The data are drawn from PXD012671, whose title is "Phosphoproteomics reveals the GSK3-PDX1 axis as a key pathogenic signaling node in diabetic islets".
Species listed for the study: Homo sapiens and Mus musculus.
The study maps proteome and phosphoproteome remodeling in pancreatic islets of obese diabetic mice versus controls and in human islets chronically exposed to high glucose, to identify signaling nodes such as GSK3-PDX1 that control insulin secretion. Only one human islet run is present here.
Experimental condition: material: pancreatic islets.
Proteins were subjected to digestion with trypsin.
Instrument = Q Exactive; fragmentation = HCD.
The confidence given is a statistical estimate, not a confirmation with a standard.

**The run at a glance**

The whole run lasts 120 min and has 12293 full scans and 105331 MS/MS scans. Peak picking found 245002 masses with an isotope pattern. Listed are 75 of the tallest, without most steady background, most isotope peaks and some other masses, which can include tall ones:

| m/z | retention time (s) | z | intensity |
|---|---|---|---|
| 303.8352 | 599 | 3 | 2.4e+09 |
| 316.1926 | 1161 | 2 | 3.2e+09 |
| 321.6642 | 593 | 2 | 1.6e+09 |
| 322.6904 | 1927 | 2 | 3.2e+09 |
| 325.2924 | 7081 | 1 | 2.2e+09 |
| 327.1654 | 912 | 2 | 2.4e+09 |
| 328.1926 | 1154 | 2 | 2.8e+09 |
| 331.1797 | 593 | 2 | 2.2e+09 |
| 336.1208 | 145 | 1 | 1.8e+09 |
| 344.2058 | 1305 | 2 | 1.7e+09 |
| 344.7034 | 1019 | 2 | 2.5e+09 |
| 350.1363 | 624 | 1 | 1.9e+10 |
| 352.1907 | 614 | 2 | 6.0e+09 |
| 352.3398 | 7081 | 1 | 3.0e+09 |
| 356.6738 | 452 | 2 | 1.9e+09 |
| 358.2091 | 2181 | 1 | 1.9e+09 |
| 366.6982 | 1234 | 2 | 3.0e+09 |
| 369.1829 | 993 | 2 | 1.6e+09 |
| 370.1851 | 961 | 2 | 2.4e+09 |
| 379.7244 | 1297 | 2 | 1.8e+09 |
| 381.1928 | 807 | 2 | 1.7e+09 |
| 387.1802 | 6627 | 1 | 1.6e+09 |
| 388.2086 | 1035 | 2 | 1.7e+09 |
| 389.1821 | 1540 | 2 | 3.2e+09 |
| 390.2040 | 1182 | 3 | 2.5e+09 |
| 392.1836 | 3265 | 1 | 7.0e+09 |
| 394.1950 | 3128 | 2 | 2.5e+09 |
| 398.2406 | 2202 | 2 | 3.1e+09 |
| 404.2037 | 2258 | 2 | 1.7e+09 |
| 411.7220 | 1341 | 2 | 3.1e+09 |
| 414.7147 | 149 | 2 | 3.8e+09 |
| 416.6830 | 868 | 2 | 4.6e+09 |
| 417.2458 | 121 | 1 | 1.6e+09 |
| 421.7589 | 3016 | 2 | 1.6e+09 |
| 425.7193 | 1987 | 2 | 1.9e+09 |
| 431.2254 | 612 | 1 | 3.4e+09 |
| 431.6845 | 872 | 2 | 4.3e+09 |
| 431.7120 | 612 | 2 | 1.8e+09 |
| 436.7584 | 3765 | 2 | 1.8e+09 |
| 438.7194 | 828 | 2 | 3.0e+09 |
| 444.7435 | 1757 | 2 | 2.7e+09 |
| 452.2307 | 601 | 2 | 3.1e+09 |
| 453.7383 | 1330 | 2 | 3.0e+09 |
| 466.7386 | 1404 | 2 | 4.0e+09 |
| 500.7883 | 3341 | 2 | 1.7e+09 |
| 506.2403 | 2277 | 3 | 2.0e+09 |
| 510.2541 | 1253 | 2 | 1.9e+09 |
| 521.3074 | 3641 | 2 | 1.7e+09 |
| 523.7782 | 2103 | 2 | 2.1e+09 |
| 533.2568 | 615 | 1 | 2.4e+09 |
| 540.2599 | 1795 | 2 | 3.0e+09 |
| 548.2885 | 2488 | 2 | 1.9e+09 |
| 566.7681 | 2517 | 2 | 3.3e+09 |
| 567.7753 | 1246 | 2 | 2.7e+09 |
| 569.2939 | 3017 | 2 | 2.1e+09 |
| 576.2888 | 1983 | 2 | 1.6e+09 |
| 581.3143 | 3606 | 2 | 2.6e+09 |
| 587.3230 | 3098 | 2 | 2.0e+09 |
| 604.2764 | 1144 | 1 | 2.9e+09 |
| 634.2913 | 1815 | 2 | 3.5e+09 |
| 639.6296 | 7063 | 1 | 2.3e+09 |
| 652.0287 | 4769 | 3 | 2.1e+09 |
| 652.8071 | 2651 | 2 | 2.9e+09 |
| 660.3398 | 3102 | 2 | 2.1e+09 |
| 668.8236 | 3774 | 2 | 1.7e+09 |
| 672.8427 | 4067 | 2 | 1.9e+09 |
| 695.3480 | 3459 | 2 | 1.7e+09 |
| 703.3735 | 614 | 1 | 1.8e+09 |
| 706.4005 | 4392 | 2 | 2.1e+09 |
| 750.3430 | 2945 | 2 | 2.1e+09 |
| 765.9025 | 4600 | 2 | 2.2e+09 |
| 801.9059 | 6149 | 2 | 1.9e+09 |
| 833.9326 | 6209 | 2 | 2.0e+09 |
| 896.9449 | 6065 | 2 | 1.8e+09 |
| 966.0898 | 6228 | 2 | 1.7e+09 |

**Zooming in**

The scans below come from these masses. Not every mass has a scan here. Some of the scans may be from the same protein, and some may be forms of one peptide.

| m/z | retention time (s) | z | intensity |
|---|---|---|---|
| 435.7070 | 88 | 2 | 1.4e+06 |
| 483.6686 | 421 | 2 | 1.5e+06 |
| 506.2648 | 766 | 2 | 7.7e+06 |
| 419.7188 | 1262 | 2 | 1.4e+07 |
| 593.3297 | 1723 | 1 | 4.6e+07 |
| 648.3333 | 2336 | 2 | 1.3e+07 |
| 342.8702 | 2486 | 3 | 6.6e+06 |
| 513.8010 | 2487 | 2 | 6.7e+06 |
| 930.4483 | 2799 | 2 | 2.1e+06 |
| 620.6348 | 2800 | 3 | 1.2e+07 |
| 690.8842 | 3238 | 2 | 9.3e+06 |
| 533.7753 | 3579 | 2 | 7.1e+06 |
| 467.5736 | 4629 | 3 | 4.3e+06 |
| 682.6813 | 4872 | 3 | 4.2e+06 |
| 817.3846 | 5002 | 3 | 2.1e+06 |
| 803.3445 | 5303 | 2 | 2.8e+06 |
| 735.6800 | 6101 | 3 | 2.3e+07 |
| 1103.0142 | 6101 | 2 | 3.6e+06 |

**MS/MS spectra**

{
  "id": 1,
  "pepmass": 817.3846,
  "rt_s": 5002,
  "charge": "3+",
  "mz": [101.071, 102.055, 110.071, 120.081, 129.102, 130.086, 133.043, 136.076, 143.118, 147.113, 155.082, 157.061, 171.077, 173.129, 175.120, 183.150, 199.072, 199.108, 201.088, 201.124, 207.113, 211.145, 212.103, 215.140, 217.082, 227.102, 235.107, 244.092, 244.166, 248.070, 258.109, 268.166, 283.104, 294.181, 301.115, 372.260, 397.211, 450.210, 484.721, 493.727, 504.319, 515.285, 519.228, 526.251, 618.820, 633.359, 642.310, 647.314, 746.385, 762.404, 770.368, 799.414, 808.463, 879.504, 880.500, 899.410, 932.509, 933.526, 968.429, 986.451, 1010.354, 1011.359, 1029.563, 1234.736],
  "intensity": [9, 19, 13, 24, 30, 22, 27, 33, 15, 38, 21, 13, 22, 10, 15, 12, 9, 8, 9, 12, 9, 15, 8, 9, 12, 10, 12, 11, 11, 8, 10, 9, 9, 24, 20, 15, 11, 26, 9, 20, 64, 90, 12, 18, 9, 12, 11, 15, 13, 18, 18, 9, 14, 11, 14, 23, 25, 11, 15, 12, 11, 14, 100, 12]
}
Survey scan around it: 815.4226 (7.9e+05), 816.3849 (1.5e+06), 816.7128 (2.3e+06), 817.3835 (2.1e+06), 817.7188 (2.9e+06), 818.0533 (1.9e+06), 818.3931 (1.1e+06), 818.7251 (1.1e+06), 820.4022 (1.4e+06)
Peptide call: LPSTDQQESC(cam)SSTPGLEEPLFK
Assignment confidence: 0.98
Runners-up: none close
From: Golgin subfamily B member 1 (GOLGB1, Q14789)
Interpreted peaks: 147.113 (y1), 294.181 (y2), 504.319 (y4), 633.359 (y5), 762.404 (y6), 932.509 (y8), 1029.563 (y9), 515.285 (y9++), 211.145 (b2), 642.310 (b6), 770.368 (b7), 899.410 (b8), 986.451 (b9), 129.102 (y1-H2O), 130.086 (y1-NH3), 968.429 (b9-H2O), 183.150 (a2), 155.082 (int PG), 199.072 (int TD-H2O), 199.108 (int TP), 217.082 (int TD), 227.102 (int EP), 244.092 (int DQ), 248.070 (int SC(cam)), 258.109 (int QE), 268.166 (int PGL), 397.211 (int PGLE), 526.251 (int PGLEE), 101.071 (Q immonium), 102.055 (E immonium), 120.081 (F immonium), 133.043 (C(cam) immonium)

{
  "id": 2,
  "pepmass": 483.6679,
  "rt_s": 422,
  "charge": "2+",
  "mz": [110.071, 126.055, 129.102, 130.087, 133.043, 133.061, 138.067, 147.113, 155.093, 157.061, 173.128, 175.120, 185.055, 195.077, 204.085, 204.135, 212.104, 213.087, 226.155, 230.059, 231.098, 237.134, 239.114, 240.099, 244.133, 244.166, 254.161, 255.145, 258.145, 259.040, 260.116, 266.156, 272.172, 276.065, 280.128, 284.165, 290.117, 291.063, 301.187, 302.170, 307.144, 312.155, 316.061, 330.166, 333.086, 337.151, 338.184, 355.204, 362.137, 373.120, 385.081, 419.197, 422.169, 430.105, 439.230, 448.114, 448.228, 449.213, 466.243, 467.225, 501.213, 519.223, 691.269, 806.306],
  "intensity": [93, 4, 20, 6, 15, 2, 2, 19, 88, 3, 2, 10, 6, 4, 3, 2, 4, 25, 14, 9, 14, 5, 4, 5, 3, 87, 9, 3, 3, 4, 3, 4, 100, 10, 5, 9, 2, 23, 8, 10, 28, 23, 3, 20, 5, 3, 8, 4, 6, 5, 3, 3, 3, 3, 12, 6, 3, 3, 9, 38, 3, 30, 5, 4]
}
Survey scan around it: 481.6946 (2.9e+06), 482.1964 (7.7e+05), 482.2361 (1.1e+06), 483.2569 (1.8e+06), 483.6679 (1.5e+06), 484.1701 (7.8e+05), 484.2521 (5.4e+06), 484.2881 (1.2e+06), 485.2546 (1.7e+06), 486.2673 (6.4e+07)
Peptide call: C(cam)DGDPDC(cam)K
Assignment confidence: 0.99
Runners-up: none close
From: Very low-density lipoprotein receptor (VLDLR, P98155)
Interpreted peaks: 147.113 (y1), 307.144 (y2), 422.169 (y3), 519.223 (y4), 260.116 (y4++), 691.269 (y6), 806.306 (y7), 276.065 (b2), 333.086 (b3), 448.114 (b4), 129.102 (y1-H2O), 130.087 (y1-NH3), 290.117 (y2-NH3), 501.213 (y4-H2O), 430.105 (b4-H2O), 133.043 (a1)

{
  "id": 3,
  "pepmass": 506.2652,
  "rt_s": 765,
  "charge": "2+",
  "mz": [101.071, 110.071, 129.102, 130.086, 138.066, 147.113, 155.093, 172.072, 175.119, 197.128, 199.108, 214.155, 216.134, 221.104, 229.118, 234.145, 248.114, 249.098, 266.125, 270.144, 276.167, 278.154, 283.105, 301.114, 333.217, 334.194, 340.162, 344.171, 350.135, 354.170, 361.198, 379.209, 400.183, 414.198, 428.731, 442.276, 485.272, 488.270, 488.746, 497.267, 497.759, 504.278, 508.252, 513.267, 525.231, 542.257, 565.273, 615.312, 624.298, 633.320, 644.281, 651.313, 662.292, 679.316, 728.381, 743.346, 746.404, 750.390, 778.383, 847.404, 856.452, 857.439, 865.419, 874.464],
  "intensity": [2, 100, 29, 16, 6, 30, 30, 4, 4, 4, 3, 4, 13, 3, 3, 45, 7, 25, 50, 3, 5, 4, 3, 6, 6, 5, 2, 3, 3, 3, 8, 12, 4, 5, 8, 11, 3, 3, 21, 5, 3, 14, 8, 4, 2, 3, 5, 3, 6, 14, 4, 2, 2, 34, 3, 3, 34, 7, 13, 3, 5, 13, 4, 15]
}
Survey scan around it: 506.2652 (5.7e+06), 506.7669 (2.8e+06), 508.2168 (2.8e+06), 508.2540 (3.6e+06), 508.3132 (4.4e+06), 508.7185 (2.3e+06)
Peptide call: HQIEGNVSK
Assignment confidence: 0.99
Runners-up: none close
From: Golgin subfamily B member 1 (GOLGB1, Q14789)
Interpreted peaks: 147.113 (y1), 234.145 (y2), 333.217 (y3), 504.278 (y5), 633.320 (y6), 746.404 (y7), 874.464 (y8), 266.125 (b2), 379.209 (b3), 508.252 (b4), 565.273 (b5), 679.316 (b6), 340.162 (b6++), 778.383 (b7), 865.419 (b8), 129.102 (y1-H2O), 130.086 (y1-NH3), 216.134 (y2-H2O), 615.312 (y6-H2O), 856.452 (y8-H2O), 857.439 (y8-NH3), 428.731 (y8-H2O++), 248.114 (b2-H2O), 249.098 (b2-NH3), 361.198 (b3-H2O), 662.292 (b6-NH3), 847.404 (b8-H2O), 750.390 (a7), 172.072 (int GN), 283.105 (int EGN-H2O), 301.114 (int EGN), 400.183 (int EGNV), 414.198 (int IEGN), 101.071 (Q immonium), 110.071 (H immonium)

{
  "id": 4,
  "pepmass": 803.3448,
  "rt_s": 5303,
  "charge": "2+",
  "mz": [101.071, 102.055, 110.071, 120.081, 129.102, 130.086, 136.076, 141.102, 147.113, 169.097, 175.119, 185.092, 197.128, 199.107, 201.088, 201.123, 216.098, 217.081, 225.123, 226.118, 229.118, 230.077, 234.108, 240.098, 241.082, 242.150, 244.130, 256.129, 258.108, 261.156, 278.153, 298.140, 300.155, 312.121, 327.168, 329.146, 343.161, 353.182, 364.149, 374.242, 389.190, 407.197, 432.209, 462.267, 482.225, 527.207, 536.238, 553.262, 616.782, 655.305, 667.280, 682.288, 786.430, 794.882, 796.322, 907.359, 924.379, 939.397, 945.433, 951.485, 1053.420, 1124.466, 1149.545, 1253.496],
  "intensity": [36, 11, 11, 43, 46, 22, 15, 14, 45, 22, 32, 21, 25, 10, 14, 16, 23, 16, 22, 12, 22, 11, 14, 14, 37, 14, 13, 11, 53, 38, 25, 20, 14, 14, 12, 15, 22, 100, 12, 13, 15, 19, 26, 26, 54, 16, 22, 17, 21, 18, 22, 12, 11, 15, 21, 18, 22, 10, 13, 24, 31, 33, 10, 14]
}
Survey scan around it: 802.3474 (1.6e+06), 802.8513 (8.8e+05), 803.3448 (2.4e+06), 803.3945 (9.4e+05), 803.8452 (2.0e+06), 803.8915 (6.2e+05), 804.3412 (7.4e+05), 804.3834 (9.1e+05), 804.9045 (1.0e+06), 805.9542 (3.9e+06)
Peptide call: (pyro)-QLQEAEQEMEEMK
Assignment confidence: 0.99
Runners-up: none close
From: Golgin subfamily B member 1 (GOLGB1, Q14789)
Interpreted peaks: 147.113 (y1), 278.153 (y2), 407.197 (y3), 536.238 (y4), 667.280 (y5), 796.322 (y6), 924.379 (y7), 1053.420 (y8), 527.207 (y8++), 1124.466 (y9), 1253.496 (y10), 225.123 (b2), 353.182 (b3), 482.225 (b4), 553.262 (b5), 939.397 (b8), 129.102 (y1-H2O), 130.086 (y1-NH3), 389.190 (y3-H2O), 907.359 (y7-NH3), 682.288 (y11-H2O++), 197.128 (a2), 329.146 (int QEA), 101.071 (Q immonium), 102.055 (E immonium)

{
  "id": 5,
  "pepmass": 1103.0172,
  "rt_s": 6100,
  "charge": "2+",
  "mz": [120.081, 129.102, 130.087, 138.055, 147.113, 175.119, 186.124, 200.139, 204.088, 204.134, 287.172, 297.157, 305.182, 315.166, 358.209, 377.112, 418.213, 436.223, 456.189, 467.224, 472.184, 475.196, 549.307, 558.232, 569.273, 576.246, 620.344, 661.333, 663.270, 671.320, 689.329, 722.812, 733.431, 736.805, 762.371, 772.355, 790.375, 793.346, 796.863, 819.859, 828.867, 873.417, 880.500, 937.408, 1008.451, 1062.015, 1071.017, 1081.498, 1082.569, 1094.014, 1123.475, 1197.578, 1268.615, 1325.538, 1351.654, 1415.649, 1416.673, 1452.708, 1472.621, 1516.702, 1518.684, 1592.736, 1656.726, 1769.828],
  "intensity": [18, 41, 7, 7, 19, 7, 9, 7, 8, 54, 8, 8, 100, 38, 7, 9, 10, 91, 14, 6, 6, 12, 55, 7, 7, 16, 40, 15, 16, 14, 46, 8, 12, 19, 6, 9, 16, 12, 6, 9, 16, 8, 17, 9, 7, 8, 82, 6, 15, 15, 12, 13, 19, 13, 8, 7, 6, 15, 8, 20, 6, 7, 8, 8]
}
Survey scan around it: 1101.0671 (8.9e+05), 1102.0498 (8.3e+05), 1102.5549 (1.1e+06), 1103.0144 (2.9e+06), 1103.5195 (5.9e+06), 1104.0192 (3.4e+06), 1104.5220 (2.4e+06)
Peptide call: KADC(cam)TITM(ox)ADSDFLALMTGK
Assignment confidence: 0.99
Runners-up: none close
From: Sterol carrier protein 2 (SCP2, P22307)
Interpreted peaks: 147.113 (y1), 204.134 (y2), 305.182 (y3), 436.223 (y4), 549.307 (y5), 620.344 (y6), 733.431 (y7), 880.500 (y8), 1197.578 (y11), 1268.615 (y12), 1415.649 (y13), 1516.702 (y14), 200.139 (b2), 315.166 (b3), 475.196 (b4), 576.246 (b5), 689.329 (b6), 790.375 (b7), 937.408 (b8), 1008.451 (b9), 1123.475 (b10), 1325.538 (b12), 663.270 (b12++), 736.805 (b13++), 793.346 (b14++), 1656.726 (b15), 828.867 (b15++), 129.102 (y1-H2O), 130.087 (y1-NH3), 186.124 (y2-H2O), 418.213 (y4-H2O), 1351.654 (y13-CH4SO), 1452.708 (y14-CH4SO), 297.157 (b3-H2O), 558.232 (b5-H2O), 671.320 (b6-H2O), 873.417 (b8-CH4SO), 1592.736 (b15-CH4SO), 819.859 (b15-H2O++), 287.172 (a3), 661.333 (a6), 1071.017 (p-CH4SO++), 1094.014 (p-H2O++), 377.112 (int DC(cam)T), 120.081 (F immonium)

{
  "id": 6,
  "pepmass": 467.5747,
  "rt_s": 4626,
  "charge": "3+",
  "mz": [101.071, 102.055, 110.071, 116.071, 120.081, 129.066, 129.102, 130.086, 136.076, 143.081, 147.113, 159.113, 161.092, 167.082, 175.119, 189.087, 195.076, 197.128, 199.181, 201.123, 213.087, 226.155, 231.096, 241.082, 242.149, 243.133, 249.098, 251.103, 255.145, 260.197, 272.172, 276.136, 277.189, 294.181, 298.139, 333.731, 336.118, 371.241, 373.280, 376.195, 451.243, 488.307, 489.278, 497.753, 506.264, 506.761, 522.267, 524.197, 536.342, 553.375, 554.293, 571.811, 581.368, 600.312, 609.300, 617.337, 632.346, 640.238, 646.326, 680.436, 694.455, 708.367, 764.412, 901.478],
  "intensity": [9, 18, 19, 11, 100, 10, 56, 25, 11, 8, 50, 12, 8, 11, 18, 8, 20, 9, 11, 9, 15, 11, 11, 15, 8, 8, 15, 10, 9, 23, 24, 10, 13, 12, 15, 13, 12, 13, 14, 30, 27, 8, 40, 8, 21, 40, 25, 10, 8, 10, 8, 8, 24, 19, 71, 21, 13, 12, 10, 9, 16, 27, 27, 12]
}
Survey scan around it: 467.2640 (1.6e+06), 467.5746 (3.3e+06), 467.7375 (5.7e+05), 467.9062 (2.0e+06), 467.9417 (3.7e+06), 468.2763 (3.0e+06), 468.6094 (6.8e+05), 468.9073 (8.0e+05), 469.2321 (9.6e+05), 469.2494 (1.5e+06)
Peptide call: EELQHEFDLLK
Assignment confidence: 0.99
Runners-up: none close
From: Golgin subfamily B member 1 (GOLGB1, Q14789)
Interpreted peaks: 147.113 (y1), 260.197 (y2), 373.280 (y3), 488.307 (y4), 764.412 (y6), 901.478 (y7), 451.243 (y7++), 571.811 (y9++), 129.102 (y1-H2O), 130.086 (y1-NH3), 506.264 (y8-H2O++), 506.761 (y8-NH3++), 241.082 (b2-H2O), 102.055 (a1), 231.096 (a2), 101.071 (Q immonium), 110.071 (H immonium), 120.081 (F immonium)

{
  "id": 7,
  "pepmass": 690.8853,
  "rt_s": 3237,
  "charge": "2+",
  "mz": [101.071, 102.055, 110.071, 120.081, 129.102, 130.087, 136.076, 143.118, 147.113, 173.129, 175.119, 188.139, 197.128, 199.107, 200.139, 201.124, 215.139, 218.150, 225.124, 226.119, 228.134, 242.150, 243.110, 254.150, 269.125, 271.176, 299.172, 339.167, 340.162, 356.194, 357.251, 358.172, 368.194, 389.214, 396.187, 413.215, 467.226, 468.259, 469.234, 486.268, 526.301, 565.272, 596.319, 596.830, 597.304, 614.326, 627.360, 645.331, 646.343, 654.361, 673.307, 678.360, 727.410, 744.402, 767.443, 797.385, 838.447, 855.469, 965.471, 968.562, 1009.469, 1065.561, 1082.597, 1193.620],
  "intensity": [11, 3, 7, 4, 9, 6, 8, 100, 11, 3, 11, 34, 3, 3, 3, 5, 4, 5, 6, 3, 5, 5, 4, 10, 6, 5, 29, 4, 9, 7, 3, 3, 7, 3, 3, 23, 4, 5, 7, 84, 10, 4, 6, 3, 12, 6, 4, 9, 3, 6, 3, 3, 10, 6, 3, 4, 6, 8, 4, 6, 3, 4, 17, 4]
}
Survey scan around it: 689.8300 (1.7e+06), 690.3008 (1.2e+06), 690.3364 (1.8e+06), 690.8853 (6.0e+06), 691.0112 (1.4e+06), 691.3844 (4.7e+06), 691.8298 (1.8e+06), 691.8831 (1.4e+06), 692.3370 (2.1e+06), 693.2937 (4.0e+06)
Peptide call: (cam)-LQNLQLQPGNAK
Assignment confidence: 0.75
Runners-up: none close
From: Sterol carrier protein 2 (SCP2, P22307), if the peptide is right
Interpreted peaks: 147.113 (y1), 218.150 (y2), 389.214 (y4), 486.268 (y5), 614.326 (y6), 727.410 (y7), 855.469 (y8), 968.562 (y9), 1082.597 (y10), 299.172 (b2), 413.215 (b3), 526.301 (b4), 654.361 (b5), 767.443 (b6), 129.102 (y1-H2O), 130.087 (y1-NH3), 200.139 (y2-H2O), 201.124 (y2-NH3), 597.304 (y6-NH3), 838.447 (y8-NH3), 1065.561 (y10-NH3), 1193.620 (y11-NH3), 396.187 (b3-NH3), 143.118 (a1), 271.176 (a2), 226.119 (int QP), 228.134 (int NL), 242.150 (int LQ), 243.110 (int QN), 269.125 (int PGN), 340.162 (int PGNA), 356.194 (int QNL), 101.071 (Q immonium)

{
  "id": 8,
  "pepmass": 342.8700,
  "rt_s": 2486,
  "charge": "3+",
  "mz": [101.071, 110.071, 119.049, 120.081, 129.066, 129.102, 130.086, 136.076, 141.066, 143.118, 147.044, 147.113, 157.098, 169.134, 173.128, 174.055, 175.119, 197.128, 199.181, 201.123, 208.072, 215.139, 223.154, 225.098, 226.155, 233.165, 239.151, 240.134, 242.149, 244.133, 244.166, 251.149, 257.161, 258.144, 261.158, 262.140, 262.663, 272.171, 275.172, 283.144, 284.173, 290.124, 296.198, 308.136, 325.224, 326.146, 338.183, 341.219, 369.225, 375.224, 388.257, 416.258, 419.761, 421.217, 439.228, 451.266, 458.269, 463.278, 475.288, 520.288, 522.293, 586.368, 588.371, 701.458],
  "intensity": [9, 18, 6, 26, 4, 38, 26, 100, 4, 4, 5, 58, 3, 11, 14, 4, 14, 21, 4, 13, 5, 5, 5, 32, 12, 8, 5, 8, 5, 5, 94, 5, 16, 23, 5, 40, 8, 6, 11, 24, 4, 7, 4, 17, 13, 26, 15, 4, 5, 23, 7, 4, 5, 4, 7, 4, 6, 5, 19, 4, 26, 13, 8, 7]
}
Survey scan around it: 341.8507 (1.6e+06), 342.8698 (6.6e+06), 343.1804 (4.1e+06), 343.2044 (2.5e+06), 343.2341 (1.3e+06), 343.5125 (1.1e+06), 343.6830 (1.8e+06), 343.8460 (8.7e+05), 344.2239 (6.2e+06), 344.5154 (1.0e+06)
Peptide call: TSHILSLQK
Assignment confidence: 0.99
Runners-up: none close
From: Golgin subfamily B member 1 (GOLGB1, Q14789)
Interpreted peaks: 147.113 (y1), 275.172 (y2), 388.257 (y3), 475.288 (y4), 588.371 (y5), 701.458 (y6), 419.761 (y7++), 463.278 (y8++), 326.146 (b3), 439.228 (b4), 129.102 (y1-H2O), 130.086 (y1-NH3), 257.161 (y2-H2O), 258.144 (y2-NH3), 308.136 (b3-H2O), 421.217 (b4-H2O), 338.183 (int SHI), 451.266 (int SHIL), 101.071 (Q immonium), 110.071 (H immonium)

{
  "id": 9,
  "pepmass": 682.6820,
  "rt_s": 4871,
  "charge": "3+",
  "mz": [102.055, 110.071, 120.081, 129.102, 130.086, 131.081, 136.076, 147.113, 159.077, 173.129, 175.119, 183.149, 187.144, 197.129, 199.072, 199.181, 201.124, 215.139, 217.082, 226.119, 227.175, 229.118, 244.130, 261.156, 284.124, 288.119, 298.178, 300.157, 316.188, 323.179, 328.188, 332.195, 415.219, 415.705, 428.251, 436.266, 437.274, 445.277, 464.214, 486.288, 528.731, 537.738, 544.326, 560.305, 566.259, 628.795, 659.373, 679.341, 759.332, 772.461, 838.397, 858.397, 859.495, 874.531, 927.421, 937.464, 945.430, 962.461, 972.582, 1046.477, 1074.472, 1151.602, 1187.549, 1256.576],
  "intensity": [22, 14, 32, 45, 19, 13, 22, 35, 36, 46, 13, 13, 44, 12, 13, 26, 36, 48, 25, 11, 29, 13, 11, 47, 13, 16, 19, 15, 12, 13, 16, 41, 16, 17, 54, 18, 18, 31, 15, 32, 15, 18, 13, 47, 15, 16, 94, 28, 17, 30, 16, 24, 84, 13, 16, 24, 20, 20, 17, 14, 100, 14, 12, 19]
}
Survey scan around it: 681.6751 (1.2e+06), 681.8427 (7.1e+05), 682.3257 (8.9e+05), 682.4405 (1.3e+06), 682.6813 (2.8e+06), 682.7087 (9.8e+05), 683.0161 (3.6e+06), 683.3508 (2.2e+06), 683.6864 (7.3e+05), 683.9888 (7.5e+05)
Peptide call: TGEADREVSEISIVDIANK
Assignment confidence: 0.99
Runners-up: none close
From: Golgin subfamily B member 1 (GOLGB1, Q14789)
Interpreted peaks: 147.113 (y1), 261.156 (y2), 131.081 (y2++), 332.195 (y3), 445.277 (y4), 560.305 (y5), 659.373 (y6), 772.461 (y7), 859.495 (y8), 972.582 (y9), 159.077 (b2), 288.119 (b3), 759.332 (b7), 858.397 (b8), 945.430 (b9), 1074.472 (b10), 537.738 (b10++), 1187.549 (b11), 129.102 (y1-H2O), 130.086 (y1-NH3), 244.130 (y2-NH3), 428.251 (y4-NH3), 927.421 (b9-H2O), 464.214 (b9-H2O++), 528.731 (b10-H2O++), 1256.576 (b12-H2O), 628.795 (b12-H2O++), 1046.477 (a10), 173.129 (int IS-CO), 199.072 (int SE-H2O), 201.124 (int IS), 217.082 (int SE), 229.118 (int EV), 328.188 (int IVD), 415.219 (int SIVD), 102.055 (E immonium)
Likely also present: LEGHELPADLPPHLVPPSK [z=3] - 300.157 (b3), 566.259 (b5), 679.341 (b6), 962.461 (b9)

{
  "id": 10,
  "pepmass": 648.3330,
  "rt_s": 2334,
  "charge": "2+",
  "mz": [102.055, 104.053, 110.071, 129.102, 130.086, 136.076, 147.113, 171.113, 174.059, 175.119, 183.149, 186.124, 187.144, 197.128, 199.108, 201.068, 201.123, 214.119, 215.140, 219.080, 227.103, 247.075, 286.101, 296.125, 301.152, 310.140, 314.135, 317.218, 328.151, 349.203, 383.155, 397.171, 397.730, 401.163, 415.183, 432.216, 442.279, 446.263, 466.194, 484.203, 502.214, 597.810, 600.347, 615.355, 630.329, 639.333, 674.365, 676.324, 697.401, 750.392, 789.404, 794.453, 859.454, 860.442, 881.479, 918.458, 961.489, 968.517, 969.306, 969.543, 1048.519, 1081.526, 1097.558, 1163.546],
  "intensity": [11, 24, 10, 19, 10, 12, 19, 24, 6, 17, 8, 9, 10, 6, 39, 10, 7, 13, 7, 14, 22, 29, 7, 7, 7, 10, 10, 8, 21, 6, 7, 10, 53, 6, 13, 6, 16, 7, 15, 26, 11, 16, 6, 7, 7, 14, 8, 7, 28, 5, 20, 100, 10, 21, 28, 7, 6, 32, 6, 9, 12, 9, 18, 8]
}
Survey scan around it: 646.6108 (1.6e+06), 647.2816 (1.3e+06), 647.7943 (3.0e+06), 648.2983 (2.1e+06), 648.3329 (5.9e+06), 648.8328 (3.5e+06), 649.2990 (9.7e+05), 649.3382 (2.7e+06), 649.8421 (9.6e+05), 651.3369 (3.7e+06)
Peptide call: TPESSPPGTPIGR
Assignment confidence: 0.99
Runners-up: none close
From: Cadherin-6 (CDH6, P55285)
Interpreted peaks: 175.119 (y1), 442.279 (y4), 600.347 (y6), 697.401 (y7), 349.203 (y7++), 794.453 (y8), 397.730 (y8++), 881.479 (y9), 968.517 (y10), 1097.558 (y11), 597.810 (y12++), 199.108 (b2), 328.151 (b3), 415.183 (b4), 502.214 (b5), 310.140 (b3-H2O), 397.171 (b4-H2O), 484.203 (b5-H2O), 171.113 (a2), 639.333 (p-H2O++), 227.103 (int PE), 296.125 (int PES-H2O), 314.135 (int PES), 102.055 (E immonium)

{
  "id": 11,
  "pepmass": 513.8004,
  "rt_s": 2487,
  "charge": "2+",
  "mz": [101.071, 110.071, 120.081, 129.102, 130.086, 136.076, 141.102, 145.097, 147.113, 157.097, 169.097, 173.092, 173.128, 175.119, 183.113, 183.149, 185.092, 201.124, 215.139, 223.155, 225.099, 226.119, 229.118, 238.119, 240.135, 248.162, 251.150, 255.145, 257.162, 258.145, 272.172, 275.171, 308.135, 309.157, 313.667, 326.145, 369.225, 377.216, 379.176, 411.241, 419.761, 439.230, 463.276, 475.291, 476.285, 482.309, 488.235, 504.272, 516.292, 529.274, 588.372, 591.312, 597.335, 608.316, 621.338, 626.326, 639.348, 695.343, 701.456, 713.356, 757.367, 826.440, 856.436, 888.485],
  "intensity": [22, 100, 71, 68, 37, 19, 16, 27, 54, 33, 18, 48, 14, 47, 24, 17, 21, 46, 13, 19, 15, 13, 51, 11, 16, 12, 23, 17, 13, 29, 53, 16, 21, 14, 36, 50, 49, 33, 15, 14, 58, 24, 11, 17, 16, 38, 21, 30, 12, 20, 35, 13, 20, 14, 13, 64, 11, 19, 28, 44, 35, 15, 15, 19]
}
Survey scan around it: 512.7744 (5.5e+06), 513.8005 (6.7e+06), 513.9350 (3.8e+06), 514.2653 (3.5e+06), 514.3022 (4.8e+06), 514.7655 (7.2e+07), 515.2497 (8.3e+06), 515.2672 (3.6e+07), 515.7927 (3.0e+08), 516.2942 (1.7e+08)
The same neutral mass as scan 8, in a different charge state and at about the same time. The peaks in common include that scan's b4, y1, y2, y4, y5, y6, y7++ and y8++.
Peptide call: TSHILSLQK
Assignment confidence: 0.99
Runners-up: none close
From: Golgin subfamily B member 1 (GOLGB1, Q14789)
Interpreted peaks: 147.113 (y1), 275.171 (y2), 475.291 (y4), 588.372 (y5), 701.456 (y6), 419.761 (y7++), 463.276 (y8++), 326.145 (b3), 439.230 (b4), 639.348 (b6), 129.102 (y1-H2O), 130.086 (y1-NH3), 257.162 (y2-H2O), 258.145 (y2-NH3), 308.135 (b3-H2O), 621.338 (b6-H2O), 101.071 (Q immonium), 110.071 (H immonium)
Likely also present: TAVC(cam)DIPPR [z=2] - 173.092 (b2), 175.119 (y1), 272.172 (y2), 369.225 (y3), 482.309 (y4), 597.335 (y5), 757.367 (y6), 856.436 (y7)

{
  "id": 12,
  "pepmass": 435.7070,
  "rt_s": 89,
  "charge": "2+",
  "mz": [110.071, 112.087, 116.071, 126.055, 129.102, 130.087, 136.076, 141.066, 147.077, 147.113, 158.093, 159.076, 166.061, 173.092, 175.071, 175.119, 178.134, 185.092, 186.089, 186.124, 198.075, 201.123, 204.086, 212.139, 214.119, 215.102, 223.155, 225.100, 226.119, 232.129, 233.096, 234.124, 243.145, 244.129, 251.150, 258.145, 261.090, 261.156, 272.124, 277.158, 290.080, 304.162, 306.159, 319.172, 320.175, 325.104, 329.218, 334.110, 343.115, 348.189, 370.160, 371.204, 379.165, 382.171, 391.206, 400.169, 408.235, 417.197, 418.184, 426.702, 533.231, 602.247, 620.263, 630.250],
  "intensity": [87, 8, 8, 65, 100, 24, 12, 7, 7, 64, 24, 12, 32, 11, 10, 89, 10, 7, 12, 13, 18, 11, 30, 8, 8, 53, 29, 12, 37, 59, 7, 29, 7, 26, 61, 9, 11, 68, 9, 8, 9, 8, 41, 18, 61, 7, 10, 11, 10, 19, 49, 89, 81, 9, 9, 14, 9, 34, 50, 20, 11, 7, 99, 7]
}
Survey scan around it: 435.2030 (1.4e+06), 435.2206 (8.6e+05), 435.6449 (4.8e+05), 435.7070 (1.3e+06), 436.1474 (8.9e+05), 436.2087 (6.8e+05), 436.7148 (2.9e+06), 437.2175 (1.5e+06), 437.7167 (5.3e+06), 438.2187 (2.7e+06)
Peptide call: LHSDQDR
Assignment confidence: 0.90
Runners-up: none close
From: Cadherin-6 (CDH6, P55285) (or a close relative)
Interpreted peaks: 175.119 (y1), 533.231 (y4), 620.263 (y5), 379.165 (y6++), 251.150 (b2), 158.093 (y1-NH3), 602.247 (y5-H2O), 370.160 (y6-H2O++), 320.175 (b3-H2O), 223.155 (a2), 426.702 (p-H2O++), 110.071 (H immonium), 112.087 (R-NH3 immonium)

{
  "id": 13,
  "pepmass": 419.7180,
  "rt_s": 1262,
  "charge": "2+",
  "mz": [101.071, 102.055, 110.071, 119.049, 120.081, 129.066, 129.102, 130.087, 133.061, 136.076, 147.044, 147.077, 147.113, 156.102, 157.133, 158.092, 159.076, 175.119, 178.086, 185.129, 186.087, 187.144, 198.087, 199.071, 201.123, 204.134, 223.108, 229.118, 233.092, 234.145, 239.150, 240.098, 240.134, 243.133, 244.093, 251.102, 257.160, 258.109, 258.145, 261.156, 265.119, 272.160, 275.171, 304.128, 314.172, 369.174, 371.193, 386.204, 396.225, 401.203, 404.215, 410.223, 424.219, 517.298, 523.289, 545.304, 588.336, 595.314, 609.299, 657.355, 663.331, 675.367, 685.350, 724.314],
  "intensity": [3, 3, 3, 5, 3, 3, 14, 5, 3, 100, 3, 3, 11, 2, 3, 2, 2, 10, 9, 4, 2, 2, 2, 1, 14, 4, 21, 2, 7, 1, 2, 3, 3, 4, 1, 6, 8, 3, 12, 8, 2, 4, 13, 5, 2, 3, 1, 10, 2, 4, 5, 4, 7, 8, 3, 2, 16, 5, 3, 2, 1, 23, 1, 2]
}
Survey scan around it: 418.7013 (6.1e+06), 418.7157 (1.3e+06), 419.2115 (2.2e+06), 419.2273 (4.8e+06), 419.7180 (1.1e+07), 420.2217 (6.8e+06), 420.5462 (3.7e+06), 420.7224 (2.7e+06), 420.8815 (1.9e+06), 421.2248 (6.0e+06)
Peptide call: YSALEQK
Assignment confidence: 0.99
Runners-up: none close
From: Golgin subfamily B member 1 (GOLGB1, Q14789)
Interpreted peaks: 147.113 (y1), 275.171 (y2), 404.215 (y3), 517.298 (y4), 588.336 (y5), 675.367 (y6), 251.102 (b2), 129.102 (y1-H2O), 130.087 (y1-NH3), 257.160 (y2-H2O), 258.145 (y2-NH3), 386.204 (y3-H2O), 657.355 (y6-H2O), 233.092 (b2-H2O), 304.128 (b3-H2O), 223.108 (a2), 157.133 (int AL-CO), 159.076 (int SA), 185.129 (int AL), 240.098 (int EQ-H2O), 243.133 (int LE), 258.109 (int EQ), 272.160 (int SAL), 314.172 (int ALE), 371.193 (int LEQ), 401.203 (int SALE), 101.071 (Q immonium), 102.055 (E immonium), 136.076 (Y immonium)

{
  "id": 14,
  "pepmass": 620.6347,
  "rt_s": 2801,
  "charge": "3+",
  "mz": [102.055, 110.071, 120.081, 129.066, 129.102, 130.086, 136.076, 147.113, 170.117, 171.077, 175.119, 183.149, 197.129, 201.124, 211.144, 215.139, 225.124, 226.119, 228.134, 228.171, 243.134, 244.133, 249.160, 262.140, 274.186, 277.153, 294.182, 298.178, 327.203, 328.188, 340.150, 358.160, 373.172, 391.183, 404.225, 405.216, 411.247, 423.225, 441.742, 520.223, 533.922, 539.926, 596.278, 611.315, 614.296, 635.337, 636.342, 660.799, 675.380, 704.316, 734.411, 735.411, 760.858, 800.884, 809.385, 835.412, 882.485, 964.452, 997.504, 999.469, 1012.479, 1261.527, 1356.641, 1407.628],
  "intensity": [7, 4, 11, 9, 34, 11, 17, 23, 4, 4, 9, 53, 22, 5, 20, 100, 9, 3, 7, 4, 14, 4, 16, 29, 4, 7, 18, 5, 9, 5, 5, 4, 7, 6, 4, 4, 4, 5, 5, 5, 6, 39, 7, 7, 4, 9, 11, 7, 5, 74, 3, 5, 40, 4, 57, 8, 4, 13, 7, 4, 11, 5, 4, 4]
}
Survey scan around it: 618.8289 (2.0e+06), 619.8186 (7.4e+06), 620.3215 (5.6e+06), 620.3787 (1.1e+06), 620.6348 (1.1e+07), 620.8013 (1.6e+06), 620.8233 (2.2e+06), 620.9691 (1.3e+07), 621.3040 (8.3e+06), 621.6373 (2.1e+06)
Peptide call: EIPLSETERGEVEEDK
Assignment confidence: 0.99
Runners-up: none close
From: Golgin subfamily B member 1 (GOLGB1, Q14789)
Interpreted peaks: 147.113 (y1), 262.140 (y2), 391.183 (y3), 520.223 (y4), 596.278 (y10++), 660.799 (y11++), 1407.628 (y12), 704.316 (y12++), 760.858 (y13++), 809.385 (y14++), 539.926 (y14+++), 243.134 (b2), 129.102 (y1-H2O), 130.086 (y1-NH3), 244.133 (y2-H2O), 373.172 (y3-H2O), 225.124 (b2-H2O), 102.055 (a1), 215.139 (a2), 183.149 (int IP-CO), 201.124 (int LS), 211.144 (int IP), 298.178 (int PLS), 340.150 (int EVE-H2O), 358.160 (int EVE)
Likely also present: YLEC(cam)SALTQR [z=2] - 175.119 (y1), 277.153 (b2), 404.225 (y3), 675.380 (y6), 835.412 (y7), 964.452 (y8)

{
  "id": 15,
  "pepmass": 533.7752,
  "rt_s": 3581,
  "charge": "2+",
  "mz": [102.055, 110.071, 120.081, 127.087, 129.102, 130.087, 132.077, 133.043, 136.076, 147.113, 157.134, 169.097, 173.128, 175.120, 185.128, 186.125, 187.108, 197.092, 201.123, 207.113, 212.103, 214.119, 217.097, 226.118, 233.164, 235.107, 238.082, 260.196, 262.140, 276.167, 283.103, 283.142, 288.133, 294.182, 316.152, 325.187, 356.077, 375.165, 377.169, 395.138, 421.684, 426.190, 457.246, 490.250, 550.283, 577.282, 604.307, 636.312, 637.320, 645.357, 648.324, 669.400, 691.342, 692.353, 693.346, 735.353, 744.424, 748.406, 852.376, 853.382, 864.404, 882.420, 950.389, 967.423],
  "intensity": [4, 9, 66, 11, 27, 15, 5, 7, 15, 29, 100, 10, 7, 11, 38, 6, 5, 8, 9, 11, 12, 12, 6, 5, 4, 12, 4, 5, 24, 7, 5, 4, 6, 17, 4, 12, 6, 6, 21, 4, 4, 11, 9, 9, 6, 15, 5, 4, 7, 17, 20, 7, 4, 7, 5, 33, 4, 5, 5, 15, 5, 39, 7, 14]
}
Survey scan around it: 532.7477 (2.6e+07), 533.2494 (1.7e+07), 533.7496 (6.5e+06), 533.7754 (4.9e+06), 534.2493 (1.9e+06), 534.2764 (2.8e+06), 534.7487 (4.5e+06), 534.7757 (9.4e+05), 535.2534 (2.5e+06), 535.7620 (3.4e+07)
Peptide call: AIFSASIDDK
Assignment confidence: 0.99
Runners-up: none close
From: Very low-density lipoprotein receptor (VLDLR, P98155)
Interpreted peaks: 147.113 (y1), 262.140 (y2), 377.169 (y3), 490.250 (y4), 577.282 (y5), 648.324 (y6), 735.353 (y7), 882.420 (y8), 185.128 (b2), 129.102 (y1-H2O), 130.087 (y1-NH3), 316.152 (y6-NH3++), 864.404 (y8-H2O), 157.134 (a2), 173.128 (int SI-CO), 201.123 (int SI), 207.113 (int FS-CO), 217.097 (int FS-H2O), 235.107 (int FS), 120.081 (F immonium)

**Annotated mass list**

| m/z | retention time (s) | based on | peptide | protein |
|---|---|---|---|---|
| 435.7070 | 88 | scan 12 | LHSDQDR | CDH6 (or a close relative) |
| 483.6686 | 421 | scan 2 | C(cam)DGDPDC(cam)K | VLDLR |
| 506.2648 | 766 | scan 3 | HQIEGNVSK | GOLGB1 |
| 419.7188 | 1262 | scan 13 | YSALEQK | GOLGB1 |
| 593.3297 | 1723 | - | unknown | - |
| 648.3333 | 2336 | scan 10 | TPESSPPGTPIGR | CDH6 |
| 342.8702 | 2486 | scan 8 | TSHILSLQK | GOLGB1 |
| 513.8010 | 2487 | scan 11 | TSHILSLQK | GOLGB1 |
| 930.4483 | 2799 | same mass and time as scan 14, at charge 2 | EIPLSETERGEVEEDK | GOLGB1 |
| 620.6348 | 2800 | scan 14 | EIPLSETERGEVEEDK | GOLGB1 |
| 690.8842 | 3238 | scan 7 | (cam)-LQNLQLQPGNAK (uncertain) | SCP2, if the peptide is right |
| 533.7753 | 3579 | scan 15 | AIFSASIDDK | VLDLR |
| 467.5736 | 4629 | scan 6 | EELQHEFDLLK | GOLGB1 |
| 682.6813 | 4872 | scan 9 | TGEADREVSEISIVDIANK | GOLGB1 |
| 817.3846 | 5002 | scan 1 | LPSTDQQESC(cam)SSTPGLEEPLFK | GOLGB1 |
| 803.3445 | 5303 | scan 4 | (pyro)-QLQEAEQEMEEMK | GOLGB1 |
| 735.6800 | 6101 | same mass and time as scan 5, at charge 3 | KADC(cam)TITM(ox)ADSDFLALMTGK | SCP2 |
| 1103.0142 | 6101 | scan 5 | KADC(cam)TITM(ox)ADSDFLALMTGK | SCP2 |

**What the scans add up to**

- Scans 1, 3, 4, 6, 8, 9, 11, 13 and 14: 8 peptides of Golgin subfamily B member 1 (GOLGB1, Q14789). These scans cover residues 363-369, 378-386, 517-535, 975-985, 1026-1041, 1248-1269, 1663-1675 and 1761-1769 of its 3259 residues.
- Scans 2 and 15: 2 peptides of Very low-density lipoprotein receptor (VLDLR, P98155). These scans cover residues 258-265 and 492-501 of its 873 residues.
- Scans 10 and 12: 2 peptides of Cadherin-6 (CDH6, P55285). These scans cover residues 77-83 and 277-289 of its 790 residues. 1 of the peptides could also come from a close relative.